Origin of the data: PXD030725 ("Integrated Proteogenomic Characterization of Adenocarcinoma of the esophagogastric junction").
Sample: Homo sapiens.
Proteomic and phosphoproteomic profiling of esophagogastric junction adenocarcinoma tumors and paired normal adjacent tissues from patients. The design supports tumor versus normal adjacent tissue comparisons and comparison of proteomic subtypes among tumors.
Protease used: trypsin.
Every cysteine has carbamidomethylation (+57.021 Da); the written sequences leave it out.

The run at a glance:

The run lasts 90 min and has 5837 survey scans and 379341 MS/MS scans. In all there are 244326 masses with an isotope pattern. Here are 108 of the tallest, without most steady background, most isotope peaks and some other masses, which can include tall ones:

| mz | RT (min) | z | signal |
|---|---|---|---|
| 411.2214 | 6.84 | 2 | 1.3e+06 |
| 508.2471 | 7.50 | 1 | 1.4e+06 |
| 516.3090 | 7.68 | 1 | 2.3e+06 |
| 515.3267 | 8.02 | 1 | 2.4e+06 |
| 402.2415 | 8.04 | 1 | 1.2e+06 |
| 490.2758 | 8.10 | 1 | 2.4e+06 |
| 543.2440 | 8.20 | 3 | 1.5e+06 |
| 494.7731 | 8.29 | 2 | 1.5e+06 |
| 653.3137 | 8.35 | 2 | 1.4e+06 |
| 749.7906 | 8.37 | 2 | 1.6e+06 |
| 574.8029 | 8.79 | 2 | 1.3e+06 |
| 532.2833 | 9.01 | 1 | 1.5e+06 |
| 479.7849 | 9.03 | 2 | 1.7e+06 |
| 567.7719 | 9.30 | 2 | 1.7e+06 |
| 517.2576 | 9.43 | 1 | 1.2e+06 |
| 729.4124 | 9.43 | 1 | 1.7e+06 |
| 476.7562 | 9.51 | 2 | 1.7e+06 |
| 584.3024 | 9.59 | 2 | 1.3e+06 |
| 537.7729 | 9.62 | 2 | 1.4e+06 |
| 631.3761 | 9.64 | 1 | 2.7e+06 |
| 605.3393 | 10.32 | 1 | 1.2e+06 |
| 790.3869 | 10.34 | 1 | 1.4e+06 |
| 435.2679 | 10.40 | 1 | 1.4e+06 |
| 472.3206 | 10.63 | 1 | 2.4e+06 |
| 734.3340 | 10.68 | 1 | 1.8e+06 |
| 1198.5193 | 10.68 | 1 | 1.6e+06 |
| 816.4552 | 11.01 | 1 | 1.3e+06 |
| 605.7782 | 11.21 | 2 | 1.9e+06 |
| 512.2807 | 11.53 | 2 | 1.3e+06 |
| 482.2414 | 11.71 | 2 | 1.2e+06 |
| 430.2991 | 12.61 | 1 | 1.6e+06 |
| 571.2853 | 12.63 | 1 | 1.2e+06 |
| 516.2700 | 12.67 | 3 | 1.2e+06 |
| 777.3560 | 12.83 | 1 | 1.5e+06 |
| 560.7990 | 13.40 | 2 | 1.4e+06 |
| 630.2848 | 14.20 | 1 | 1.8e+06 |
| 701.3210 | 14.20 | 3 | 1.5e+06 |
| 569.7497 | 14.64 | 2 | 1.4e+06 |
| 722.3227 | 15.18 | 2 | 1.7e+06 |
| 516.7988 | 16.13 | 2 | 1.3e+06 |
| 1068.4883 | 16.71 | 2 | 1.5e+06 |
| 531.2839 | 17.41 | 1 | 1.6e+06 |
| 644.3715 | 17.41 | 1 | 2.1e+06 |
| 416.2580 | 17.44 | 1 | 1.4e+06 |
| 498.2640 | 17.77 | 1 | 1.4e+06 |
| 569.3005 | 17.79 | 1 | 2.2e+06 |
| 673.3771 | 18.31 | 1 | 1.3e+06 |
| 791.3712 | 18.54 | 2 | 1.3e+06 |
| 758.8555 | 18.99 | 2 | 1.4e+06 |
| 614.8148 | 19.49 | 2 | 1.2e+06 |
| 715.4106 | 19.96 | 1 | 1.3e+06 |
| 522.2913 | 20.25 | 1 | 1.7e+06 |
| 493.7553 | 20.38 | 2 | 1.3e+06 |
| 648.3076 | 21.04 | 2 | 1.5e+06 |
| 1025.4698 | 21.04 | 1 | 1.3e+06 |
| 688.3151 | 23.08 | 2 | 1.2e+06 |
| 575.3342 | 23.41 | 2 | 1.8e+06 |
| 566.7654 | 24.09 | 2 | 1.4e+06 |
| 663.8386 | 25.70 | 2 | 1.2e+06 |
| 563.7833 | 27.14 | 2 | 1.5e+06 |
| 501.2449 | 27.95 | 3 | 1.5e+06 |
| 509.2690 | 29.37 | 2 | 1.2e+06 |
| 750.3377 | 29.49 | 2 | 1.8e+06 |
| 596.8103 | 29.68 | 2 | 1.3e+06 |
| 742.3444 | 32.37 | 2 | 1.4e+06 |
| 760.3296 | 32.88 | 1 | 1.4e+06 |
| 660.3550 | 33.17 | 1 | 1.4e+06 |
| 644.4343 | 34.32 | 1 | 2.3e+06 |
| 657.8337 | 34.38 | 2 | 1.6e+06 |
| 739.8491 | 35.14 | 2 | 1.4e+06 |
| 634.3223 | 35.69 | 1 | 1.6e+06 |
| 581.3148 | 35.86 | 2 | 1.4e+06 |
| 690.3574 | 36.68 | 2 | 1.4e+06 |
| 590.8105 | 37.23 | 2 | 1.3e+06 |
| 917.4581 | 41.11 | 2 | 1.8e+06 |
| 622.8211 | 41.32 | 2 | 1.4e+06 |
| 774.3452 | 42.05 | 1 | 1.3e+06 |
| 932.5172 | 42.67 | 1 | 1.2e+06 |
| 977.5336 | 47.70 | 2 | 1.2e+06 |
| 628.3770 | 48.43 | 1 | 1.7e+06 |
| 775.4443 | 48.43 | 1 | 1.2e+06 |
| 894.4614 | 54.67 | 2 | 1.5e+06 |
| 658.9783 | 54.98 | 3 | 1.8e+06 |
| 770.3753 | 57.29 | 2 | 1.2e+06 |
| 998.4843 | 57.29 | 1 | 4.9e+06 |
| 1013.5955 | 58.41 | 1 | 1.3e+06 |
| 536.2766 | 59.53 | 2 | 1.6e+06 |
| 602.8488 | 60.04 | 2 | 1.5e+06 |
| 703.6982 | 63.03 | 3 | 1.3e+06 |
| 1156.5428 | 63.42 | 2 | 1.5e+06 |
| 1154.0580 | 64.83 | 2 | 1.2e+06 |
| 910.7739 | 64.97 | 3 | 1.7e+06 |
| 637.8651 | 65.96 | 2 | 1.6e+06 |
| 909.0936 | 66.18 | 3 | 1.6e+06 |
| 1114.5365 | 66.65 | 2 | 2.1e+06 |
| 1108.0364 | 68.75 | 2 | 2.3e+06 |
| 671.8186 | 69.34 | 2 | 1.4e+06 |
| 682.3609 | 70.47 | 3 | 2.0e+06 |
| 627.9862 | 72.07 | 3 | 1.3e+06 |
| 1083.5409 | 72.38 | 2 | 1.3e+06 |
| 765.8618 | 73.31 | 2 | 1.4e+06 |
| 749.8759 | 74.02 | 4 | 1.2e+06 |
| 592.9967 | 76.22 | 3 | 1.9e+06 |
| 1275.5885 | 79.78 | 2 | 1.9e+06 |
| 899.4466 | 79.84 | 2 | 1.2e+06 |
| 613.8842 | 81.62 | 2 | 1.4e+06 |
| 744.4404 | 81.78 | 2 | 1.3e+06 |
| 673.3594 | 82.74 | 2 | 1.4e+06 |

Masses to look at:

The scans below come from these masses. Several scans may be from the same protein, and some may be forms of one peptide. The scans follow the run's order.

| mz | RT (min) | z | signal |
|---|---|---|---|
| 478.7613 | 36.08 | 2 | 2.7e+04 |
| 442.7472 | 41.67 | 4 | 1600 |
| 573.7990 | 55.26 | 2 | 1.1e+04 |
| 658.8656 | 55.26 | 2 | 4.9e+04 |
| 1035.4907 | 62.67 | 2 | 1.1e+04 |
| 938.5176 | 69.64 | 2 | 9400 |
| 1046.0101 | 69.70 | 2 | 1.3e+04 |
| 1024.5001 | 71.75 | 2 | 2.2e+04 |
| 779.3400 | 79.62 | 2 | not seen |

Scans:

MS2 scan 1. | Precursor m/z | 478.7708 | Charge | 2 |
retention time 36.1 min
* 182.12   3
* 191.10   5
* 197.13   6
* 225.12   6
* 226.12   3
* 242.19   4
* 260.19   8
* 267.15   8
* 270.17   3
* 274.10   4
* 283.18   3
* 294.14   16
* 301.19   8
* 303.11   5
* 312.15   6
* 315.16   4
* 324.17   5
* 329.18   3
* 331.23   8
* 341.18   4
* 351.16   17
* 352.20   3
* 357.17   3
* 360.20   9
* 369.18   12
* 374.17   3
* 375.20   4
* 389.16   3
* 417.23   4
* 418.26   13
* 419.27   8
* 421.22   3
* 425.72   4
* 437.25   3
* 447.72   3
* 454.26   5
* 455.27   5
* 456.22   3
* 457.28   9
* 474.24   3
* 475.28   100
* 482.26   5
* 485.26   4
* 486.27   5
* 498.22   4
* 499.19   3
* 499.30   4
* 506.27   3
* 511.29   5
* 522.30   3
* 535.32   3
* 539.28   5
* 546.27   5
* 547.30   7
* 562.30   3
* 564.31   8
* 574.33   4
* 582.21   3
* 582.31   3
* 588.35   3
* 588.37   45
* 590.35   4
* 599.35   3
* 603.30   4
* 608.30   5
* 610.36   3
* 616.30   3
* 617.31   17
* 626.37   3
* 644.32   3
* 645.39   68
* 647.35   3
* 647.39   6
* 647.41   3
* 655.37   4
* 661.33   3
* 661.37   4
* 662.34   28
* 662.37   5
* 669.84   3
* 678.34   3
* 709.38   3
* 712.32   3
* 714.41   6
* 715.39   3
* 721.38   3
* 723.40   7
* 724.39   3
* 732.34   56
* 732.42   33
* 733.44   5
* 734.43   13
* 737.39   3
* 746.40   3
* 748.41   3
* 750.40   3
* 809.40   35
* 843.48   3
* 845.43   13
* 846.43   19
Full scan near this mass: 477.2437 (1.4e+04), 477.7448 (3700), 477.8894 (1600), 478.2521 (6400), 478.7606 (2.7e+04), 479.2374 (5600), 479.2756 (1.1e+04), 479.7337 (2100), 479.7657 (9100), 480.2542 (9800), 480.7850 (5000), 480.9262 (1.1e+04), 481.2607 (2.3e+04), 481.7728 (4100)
Candidate sequences: {"(pyro)-ELSGLGSALK": "75%", "none of these": "25%"}
From: Very long-chain specific acyl-CoA dehydrogenase, mitochondrial (ACADVL, P49748), if the peptide is right
Identified fragments: 197.13 is a2 | 225.12 is b2 | 260.19 is y2 | 294.14 is b3-18 | 312.15 is b3 | 315.16 is internal-SGLG | 331.23 is y3 | 341.18 is a4 | 351.16 is b4-18 | 369.18 is b4 | 418.26 is y4 | 454.26 is a5 | 457.28 is y5-18 | 475.28 is y5 | 482.26 is b5 | 539.28 is b6 | 588.37 is y6 | 608.30 is b7-18 | 645.39 is y7 | 714.41 is y8-18 | 715.39 is y8-17 | 732.42 is y8

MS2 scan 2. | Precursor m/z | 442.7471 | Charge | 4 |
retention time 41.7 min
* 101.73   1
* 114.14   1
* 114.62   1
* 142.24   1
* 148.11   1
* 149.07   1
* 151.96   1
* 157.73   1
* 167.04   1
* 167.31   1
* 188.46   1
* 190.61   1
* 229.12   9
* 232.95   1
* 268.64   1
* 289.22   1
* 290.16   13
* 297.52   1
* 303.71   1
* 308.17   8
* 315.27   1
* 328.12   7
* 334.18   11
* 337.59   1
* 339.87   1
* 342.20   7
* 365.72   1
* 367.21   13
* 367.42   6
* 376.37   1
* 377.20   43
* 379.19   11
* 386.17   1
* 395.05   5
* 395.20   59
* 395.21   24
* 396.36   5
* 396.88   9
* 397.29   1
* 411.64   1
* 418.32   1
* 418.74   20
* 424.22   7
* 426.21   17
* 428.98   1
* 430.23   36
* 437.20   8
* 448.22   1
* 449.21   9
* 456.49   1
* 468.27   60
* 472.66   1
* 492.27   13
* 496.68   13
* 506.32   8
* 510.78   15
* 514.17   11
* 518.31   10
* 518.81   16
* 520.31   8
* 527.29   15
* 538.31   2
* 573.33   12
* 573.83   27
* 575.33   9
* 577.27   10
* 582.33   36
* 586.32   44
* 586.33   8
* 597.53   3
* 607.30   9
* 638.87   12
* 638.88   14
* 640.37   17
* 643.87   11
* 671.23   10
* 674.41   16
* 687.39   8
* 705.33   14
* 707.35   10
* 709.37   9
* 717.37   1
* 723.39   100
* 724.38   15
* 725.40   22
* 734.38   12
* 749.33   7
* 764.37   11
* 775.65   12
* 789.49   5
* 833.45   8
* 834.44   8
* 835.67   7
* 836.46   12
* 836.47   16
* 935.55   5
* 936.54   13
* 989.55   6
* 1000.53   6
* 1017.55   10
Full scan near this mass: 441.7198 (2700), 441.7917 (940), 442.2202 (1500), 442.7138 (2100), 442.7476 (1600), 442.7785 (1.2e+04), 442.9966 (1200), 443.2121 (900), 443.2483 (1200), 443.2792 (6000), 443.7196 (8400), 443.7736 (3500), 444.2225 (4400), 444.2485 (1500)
Candidate sequences: {"HGLSPLEVVLHRPGEK": "99%"}
From: Regulator of G-protein signaling 14 (RGS14, O43566)
Identified fragments: 229.12 is internal-EV | 290.16 is b3-18 | 308.17 is b3 | 342.20 is internal-LEV | 367.21 is a4 | 377.20 is b4-18 | 395.21 is b4 | 418.74 is y7^2 | 430.23 is y4 | 468.27 is y8^2 | 506.32 is internal-VLHR | 573.33 is y10-18^2 | 573.83 is y10-17^2 | 582.33 is y10^2 | 586.33 is y5 | 638.88 is y11^2 | 687.39 is y12^2 | 723.39 is y6 | 734.38 is b7 | 833.45 is b8 | 836.47 is y7 | 935.55 is y8

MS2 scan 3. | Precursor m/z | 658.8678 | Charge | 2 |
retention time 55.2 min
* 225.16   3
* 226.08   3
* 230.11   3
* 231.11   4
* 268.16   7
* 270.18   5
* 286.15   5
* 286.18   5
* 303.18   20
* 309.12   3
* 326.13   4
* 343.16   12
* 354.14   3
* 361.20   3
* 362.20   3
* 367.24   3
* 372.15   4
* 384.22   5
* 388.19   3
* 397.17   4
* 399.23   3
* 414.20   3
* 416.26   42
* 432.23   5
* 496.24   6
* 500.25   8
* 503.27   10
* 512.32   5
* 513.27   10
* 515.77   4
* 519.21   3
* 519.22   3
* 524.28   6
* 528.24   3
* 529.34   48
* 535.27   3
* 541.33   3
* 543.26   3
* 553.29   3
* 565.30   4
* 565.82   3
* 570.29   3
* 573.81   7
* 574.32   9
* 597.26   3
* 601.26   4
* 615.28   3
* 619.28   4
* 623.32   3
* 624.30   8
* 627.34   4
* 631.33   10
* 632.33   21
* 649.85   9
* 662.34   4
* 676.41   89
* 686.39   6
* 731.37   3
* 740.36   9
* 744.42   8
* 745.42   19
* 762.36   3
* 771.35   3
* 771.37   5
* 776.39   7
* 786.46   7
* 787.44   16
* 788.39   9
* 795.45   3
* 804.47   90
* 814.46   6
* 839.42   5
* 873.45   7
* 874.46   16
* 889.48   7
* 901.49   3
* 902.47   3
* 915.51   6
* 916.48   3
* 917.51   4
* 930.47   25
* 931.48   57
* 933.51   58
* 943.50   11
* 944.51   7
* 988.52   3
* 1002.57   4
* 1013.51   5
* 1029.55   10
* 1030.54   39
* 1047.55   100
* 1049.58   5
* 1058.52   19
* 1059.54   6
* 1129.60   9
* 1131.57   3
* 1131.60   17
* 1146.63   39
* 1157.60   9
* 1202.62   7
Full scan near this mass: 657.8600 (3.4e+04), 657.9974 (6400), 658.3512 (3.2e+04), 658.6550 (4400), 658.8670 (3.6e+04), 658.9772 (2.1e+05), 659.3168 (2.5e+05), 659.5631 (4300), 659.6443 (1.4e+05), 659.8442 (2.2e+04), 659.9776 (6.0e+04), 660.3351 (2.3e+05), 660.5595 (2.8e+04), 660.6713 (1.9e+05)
Candidate sequences: {"GIVNEQFLLQR": "99%"}
From: Very long-chain specific acyl-CoA dehydrogenase, mitochondrial (ACADVL, P49748)
Identified fragments: 270.18 is b3 | 286.15 is y2-17 | 303.18 is y2 | 343.16 is internal-VNE | 354.14 is internal-NEQ-18 | 372.15 is internal-NEQ | 384.22 is b4 | 399.23 is y3-17 | 416.26 is y3 | 496.24 is b5-17 | 512.32 is y4-17 | 513.27 is b5 | 515.77 is y8-17^2 | 524.28 is y8^2 | 529.34 is y4 | 565.30 is y9-17^2 | 573.81 is y9^2 | 574.32 is y9^2 iso1 | 623.32 is b6-18 | 624.30 is b6-17 | 649.85 is p-18^2 | 676.41 is y5 | 771.37 is b7-17 | 787.44 is y6-17 | 788.39 is b7 | 804.47 is y6 | 901.49 is b8 | 915.51 is y7-18 | 916.48 is y7-17 | 933.51 is y7 | 1029.55 is y8-18 | 1030.54 is y8-17 | 1047.55 is y8 | 1129.60 is y9-17 | 1146.63 is y9
Probably mixed in: LATVGELQAAWR (2+, m/z 657.86): 286.18 is b3 | 361.20 is y2 | 432.23 is y3 | 503.27 is y4 | 631.33 is y5 | 744.42 is y6 | 930.47 is y8

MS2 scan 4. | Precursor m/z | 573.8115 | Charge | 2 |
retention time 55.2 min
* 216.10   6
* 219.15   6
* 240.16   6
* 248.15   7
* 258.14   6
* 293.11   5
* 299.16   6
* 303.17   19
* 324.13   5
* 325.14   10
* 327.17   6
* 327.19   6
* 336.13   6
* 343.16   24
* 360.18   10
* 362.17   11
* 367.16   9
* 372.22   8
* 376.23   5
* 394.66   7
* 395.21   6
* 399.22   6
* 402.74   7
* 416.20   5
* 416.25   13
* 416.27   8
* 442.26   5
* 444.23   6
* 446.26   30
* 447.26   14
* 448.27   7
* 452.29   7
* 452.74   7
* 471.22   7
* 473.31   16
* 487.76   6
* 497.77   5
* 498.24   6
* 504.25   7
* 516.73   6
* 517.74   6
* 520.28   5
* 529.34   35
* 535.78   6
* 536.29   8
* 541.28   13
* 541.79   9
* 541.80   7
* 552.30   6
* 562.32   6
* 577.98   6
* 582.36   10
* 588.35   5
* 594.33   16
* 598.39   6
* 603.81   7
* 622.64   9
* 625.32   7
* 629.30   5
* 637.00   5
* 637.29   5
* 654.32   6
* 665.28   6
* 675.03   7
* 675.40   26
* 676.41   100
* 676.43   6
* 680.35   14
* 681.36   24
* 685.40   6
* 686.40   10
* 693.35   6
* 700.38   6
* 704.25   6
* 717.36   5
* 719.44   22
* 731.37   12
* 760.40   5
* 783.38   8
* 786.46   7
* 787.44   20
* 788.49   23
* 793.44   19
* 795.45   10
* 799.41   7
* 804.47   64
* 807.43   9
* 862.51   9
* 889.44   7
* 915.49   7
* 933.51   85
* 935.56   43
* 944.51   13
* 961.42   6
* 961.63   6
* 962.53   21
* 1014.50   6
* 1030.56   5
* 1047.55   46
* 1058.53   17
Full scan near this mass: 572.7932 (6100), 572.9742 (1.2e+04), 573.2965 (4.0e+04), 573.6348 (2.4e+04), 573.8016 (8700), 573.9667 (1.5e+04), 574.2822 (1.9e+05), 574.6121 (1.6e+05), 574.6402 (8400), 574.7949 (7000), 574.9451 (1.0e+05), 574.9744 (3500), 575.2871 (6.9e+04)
Compared with scan 3, the neutral mass is about 170.11 Da lighter. The two peak together, so the shorter may have broken off the longer in the ion source. Shared peaks include scan 3's y2, y3, y4, y5, y6, y7 and y8. Shifted by that mass: scan 3's b5 to 343.16 (b3 here), b8 to 731.37 (b6 here).
Candidate sequences: {"VNEQFLLQR": "99%"}
From: Very long-chain specific acyl-CoA dehydrogenase, mitochondrial (ACADVL, P49748)
Identified fragments: 303.17 is y2 | 343.16 is b3 | 402.74 is y6^2 | 416.25 is y3 | 471.22 is b4 | 529.34 is y4 | 676.41 is y5 | 731.37 is b6 | 787.44 is y6-17 | 804.47 is y6 | 915.49 is y7-18 | 933.51 is y7 | 1047.55 is y8

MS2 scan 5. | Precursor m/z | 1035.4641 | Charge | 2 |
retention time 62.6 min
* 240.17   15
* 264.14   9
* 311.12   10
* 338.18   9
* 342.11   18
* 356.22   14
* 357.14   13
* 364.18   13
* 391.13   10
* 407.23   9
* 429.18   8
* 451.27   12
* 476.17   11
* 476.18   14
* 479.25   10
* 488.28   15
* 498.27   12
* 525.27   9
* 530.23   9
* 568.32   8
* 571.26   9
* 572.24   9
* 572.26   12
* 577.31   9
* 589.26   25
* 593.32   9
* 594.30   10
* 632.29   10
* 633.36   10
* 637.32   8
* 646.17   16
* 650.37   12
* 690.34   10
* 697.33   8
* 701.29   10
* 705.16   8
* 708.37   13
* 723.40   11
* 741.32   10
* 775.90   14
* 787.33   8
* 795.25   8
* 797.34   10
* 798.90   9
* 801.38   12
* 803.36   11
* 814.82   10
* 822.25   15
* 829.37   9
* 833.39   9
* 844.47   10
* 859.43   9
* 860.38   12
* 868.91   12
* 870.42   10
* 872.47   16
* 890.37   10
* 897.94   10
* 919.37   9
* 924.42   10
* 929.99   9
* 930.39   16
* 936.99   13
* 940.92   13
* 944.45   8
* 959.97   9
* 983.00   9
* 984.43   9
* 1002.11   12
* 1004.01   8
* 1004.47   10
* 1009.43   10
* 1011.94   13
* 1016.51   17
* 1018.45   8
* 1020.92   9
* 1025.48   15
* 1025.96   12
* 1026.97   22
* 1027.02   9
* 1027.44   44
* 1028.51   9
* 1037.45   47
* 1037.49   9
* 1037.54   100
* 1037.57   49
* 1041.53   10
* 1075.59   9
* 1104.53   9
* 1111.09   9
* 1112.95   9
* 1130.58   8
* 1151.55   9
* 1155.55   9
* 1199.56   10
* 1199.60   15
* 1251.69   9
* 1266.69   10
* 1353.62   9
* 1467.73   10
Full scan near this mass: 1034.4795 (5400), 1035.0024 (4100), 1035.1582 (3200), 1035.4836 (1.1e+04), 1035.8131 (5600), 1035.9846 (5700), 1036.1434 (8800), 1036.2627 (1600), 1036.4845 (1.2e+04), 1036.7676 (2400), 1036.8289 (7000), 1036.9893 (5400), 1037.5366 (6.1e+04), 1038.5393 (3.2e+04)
Candidate sequences: {"EGM(ox)AALQSDPW(diox)QQELYR": "85%", "none of these": "15%"}
From: Very long-chain specific acyl-CoA dehydrogenase, mitochondrial (ACADVL, P49748)
Identified fragments: 338.18 is y2 | 451.27 is y3 | 476.18 is b5 | 525.27 is b6-64 | 571.26 is b6-18 | 589.26 is b6 | 708.37 is y5 | 741.32 is y11^2 | 787.33 is b8-17 | 833.39 is y13^2 | 868.91 is y14^2 | 919.37 is b9 | 1026.97 is p-17^2 | 1037.45 is y7-17 | 1151.55 is y8 | 1353.62 is y10

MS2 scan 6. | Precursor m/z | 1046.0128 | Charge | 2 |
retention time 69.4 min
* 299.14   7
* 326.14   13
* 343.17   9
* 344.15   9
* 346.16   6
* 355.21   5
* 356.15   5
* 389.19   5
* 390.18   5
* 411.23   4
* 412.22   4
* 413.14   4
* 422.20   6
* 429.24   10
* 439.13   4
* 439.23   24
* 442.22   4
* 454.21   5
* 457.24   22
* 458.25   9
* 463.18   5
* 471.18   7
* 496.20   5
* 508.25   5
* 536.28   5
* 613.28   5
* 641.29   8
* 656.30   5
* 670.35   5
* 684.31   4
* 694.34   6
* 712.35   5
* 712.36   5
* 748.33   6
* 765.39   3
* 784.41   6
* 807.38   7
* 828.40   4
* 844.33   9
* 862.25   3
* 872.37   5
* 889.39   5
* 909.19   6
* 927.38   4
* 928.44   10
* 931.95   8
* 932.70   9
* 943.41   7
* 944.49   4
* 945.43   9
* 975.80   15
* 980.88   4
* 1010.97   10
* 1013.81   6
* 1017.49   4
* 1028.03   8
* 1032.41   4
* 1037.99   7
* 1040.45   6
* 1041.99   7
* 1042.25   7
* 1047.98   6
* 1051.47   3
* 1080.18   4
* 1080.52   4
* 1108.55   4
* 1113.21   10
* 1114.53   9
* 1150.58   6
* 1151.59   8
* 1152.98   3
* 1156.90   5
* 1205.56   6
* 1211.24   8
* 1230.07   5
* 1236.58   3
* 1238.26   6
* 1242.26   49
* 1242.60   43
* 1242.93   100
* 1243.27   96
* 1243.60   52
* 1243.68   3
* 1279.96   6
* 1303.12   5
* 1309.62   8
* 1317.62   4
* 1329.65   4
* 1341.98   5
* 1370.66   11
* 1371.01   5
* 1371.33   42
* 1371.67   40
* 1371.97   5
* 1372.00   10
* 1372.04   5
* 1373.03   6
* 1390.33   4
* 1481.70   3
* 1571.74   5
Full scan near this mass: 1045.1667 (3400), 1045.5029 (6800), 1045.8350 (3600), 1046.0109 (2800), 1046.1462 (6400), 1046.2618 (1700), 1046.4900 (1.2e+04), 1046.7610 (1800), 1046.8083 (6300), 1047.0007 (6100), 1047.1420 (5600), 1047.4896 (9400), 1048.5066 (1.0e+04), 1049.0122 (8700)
Candidate sequences: {"EKPSGNVHQTFTASVLGMTS": "45%", "none of these": "55%"}
From: Acrosomal protein KIAA1210 (KIAA1210, Q9ULL0), if the peptide is right
Identified fragments: 508.25 is y5 | 613.28 is b6 | 694.34 is y7 | 712.36 is b7 | 765.39 is y8 | 1114.53 is y11 | 1242.60 is y12 | 1243.60 is y12 iso1 | 1309.62 is b12-17

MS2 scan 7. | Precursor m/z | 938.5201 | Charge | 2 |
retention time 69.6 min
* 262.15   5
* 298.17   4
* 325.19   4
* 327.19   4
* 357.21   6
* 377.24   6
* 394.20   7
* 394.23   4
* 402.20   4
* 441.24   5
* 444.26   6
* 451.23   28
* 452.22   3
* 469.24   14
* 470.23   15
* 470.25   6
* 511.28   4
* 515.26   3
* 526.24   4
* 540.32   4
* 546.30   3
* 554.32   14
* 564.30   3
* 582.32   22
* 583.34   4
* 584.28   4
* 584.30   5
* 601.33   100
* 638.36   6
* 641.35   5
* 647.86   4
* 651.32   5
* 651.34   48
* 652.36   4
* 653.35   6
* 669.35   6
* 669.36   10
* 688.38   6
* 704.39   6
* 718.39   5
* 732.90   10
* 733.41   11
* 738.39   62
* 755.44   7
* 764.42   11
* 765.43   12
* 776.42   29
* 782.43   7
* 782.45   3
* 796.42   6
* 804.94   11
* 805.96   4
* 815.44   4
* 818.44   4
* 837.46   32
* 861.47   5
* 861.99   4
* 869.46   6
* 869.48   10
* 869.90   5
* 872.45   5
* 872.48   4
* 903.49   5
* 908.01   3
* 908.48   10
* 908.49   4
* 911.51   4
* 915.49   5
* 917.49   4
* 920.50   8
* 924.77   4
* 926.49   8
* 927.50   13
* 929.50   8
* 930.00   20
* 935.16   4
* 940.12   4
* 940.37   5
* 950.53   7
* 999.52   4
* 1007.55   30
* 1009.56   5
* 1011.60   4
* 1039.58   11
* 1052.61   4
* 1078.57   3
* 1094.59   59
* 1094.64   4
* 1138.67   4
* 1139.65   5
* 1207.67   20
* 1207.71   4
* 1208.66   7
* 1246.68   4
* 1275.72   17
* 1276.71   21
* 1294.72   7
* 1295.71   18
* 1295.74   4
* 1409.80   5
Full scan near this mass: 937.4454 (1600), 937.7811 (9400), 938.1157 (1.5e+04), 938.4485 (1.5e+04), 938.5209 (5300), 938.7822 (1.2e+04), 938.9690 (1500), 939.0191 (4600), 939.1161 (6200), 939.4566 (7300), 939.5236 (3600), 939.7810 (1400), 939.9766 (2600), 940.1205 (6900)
Candidate sequences: {"(+26)-AGLGSGLSLSGLVHPELSR": "85%", "none of these": "15%"}
From: Very long-chain specific acyl-CoA dehydrogenase, mitochondrial (ACADVL, P49748)
Identified fragments: 262.15 is y2 | 325.19 is b4 | 394.20 is b5-18 | 441.24 is a6 | 451.23 is b6-18 | 469.24 is b6 | 554.32 is a7 | 564.30 is b7-18 | 582.32 is b7 | 584.30 is y5-17 | 601.33 is y5 | 638.36 is b14^2 | 647.86 is y12^2 | 651.34 is b8-18 | 669.36 is b8 | 704.39 is y13^2 | 732.90 is y14^2 | 738.39 is y6 | 764.42 is b9-18 | 776.42 is y15^2 | 782.43 is b9 | 796.42 is y16-17^2 | 804.94 is y16^2 | 837.46 is y7 | 861.47 is y17^2 | 869.48 is b10 | 908.48 is b11-18 | 926.49 is b11 | 929.50 is p-18^2 | 930.00 is p-17^2 | 950.53 is y8 | 1007.55 is y9 | 1039.58 is b12 | 1094.59 is y10 | 1138.67 is b13 | 1207.67 is y11 | 1275.72 is b14 | 1276.71 is y12-18 | 1294.72 is y12

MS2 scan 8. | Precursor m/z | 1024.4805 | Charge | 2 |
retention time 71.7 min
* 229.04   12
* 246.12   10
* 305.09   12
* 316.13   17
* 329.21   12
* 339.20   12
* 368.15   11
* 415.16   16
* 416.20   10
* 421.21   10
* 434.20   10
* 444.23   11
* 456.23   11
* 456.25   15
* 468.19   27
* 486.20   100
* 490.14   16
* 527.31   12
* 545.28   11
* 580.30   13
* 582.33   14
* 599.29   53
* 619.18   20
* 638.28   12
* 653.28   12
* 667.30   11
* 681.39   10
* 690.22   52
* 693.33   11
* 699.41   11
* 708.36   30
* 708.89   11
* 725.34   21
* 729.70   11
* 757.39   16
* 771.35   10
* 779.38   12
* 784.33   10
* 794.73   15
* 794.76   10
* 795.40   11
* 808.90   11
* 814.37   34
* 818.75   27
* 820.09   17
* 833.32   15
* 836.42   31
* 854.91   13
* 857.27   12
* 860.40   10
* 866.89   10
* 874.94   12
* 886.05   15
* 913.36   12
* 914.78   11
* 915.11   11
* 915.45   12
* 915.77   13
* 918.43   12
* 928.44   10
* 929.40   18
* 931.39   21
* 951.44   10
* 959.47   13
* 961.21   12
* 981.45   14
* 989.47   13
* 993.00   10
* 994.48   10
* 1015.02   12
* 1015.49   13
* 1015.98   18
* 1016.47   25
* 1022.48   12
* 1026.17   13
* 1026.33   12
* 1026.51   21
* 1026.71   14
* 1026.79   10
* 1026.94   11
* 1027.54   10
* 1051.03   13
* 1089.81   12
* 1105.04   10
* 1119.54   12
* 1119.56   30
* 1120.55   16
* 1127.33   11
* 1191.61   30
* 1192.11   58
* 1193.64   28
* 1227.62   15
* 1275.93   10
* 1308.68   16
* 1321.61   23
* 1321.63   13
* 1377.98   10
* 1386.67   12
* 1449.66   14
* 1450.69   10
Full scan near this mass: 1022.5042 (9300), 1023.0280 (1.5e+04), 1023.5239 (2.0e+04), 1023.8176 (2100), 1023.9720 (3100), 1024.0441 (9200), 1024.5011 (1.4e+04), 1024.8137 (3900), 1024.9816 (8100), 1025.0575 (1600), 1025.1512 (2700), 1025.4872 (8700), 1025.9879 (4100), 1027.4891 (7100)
Candidate sequences: {"(+26)-EGMAALQSDPWQQELYR": "90%"}
From: Very long-chain specific acyl-CoA dehydrogenase, mitochondrial (ACADVL, P49748)
Identified fragments: 316.13 is a3 | 415.16 is b4 | 468.19 is b5-18 | 486.20 is b5 | 580.30 is y4 | 599.29 is b6 | 708.36 is y5 | 725.34 is y11^2 | 808.90 is y13-17^2 | 814.37 is b8 | 836.42 is y6 | 918.43 is y15^2 | 929.40 is b9 | 1015.98 is p-17^2 | 1016.47 is p-17^2 iso1 | 1022.48 is y7 | 1119.56 is y8 | 1321.61 is y10 | 1449.66 is y11

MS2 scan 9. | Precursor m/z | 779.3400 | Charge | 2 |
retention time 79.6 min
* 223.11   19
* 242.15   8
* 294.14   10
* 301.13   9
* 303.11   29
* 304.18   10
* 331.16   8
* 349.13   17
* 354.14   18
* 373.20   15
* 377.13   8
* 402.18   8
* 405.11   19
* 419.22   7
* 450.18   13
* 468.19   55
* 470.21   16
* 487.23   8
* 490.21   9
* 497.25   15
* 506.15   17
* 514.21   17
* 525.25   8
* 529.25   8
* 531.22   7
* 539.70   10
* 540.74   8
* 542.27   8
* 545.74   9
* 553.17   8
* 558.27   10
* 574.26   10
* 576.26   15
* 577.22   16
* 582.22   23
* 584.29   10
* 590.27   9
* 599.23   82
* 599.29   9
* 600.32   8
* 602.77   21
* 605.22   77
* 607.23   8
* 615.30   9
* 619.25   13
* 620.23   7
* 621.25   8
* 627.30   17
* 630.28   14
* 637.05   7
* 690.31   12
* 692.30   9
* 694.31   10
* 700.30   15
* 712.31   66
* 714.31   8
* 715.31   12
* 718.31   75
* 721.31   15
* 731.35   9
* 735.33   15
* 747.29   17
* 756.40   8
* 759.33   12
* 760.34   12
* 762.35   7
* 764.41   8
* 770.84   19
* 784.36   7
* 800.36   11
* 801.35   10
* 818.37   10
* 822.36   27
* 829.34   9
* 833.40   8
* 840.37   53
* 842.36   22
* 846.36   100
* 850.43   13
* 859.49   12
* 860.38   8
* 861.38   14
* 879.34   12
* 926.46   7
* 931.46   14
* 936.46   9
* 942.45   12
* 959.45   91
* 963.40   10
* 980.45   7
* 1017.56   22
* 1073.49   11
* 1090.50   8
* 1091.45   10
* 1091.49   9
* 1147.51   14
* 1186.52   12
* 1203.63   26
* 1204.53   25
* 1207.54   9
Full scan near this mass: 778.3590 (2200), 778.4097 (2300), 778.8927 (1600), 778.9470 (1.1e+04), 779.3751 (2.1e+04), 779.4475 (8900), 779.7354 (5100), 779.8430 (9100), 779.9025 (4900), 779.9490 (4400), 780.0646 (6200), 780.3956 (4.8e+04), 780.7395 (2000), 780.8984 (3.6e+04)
Candidate sequences: {"VTDECIQIMGGMGF": "99%"}
From: Very long-chain specific acyl-CoA dehydrogenase, mitochondrial (ACADVL, P49748)
Identified fragments: 223.11 is y2 | 303.11 is internal-GGMG | 354.14 is y3 | 377.13 is internal-MGGM | 402.18 is internal-CIQ | 405.11 is internal-DEC | 468.19 is y5 | 506.15 is internal-TDEC | 577.22 is a5 | 599.23 is y6 | 605.22 is b5 | 690.31 is a6 | 700.30 is b6-18 | 712.31 is y7 | 718.31 is b6 | 770.84 is p-17^2 | 818.37 is a7 | 829.34 is b7-17 | 840.37 is y8 | 846.36 is b7 | 931.46 is a8 | 959.45 is b8 | 1090.50 is b9 | 1147.51 is b10 | 1186.52 is b11-18 | 1204.53 is b11

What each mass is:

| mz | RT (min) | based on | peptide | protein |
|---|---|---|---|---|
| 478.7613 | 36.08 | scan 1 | (pyro)-ELSGLGSALK (uncertain) | ACADVL, if the peptide is right |
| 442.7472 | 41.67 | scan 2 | HGLSPLEVVLHRPGEK | RGS14 |
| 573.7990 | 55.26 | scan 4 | VNEQFLLQR | ACADVL |
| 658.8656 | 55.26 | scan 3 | GIVNEQFLLQR | ACADVL |
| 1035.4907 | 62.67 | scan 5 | EGM(ox)AALQSDPW(diox)QQELYR | ACADVL |
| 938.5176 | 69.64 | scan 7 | (+26)-AGLGSGLSLSGLVHPELSR | ACADVL |
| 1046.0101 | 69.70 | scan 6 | EKPSGNVHQTFTASVLGMTS (only a guess) | KIAA1210, if the peptide is right |
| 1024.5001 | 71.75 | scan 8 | (+26)-EGMAALQSDPWQQELYR | ACADVL |
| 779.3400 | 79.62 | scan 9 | VTDECIQIMGGMGF | ACADVL |

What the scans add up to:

- Scans 3, 4, 5, 7, 8 and 9: 5 peptides of Very long-chain specific acyl-CoA dehydrogenase, mitochondrial (ACADVL, P49748). These scans cover residues 429-442, 513-531, 557-567 and 616-632 of its 655 residues. Scan 1 may belong here too.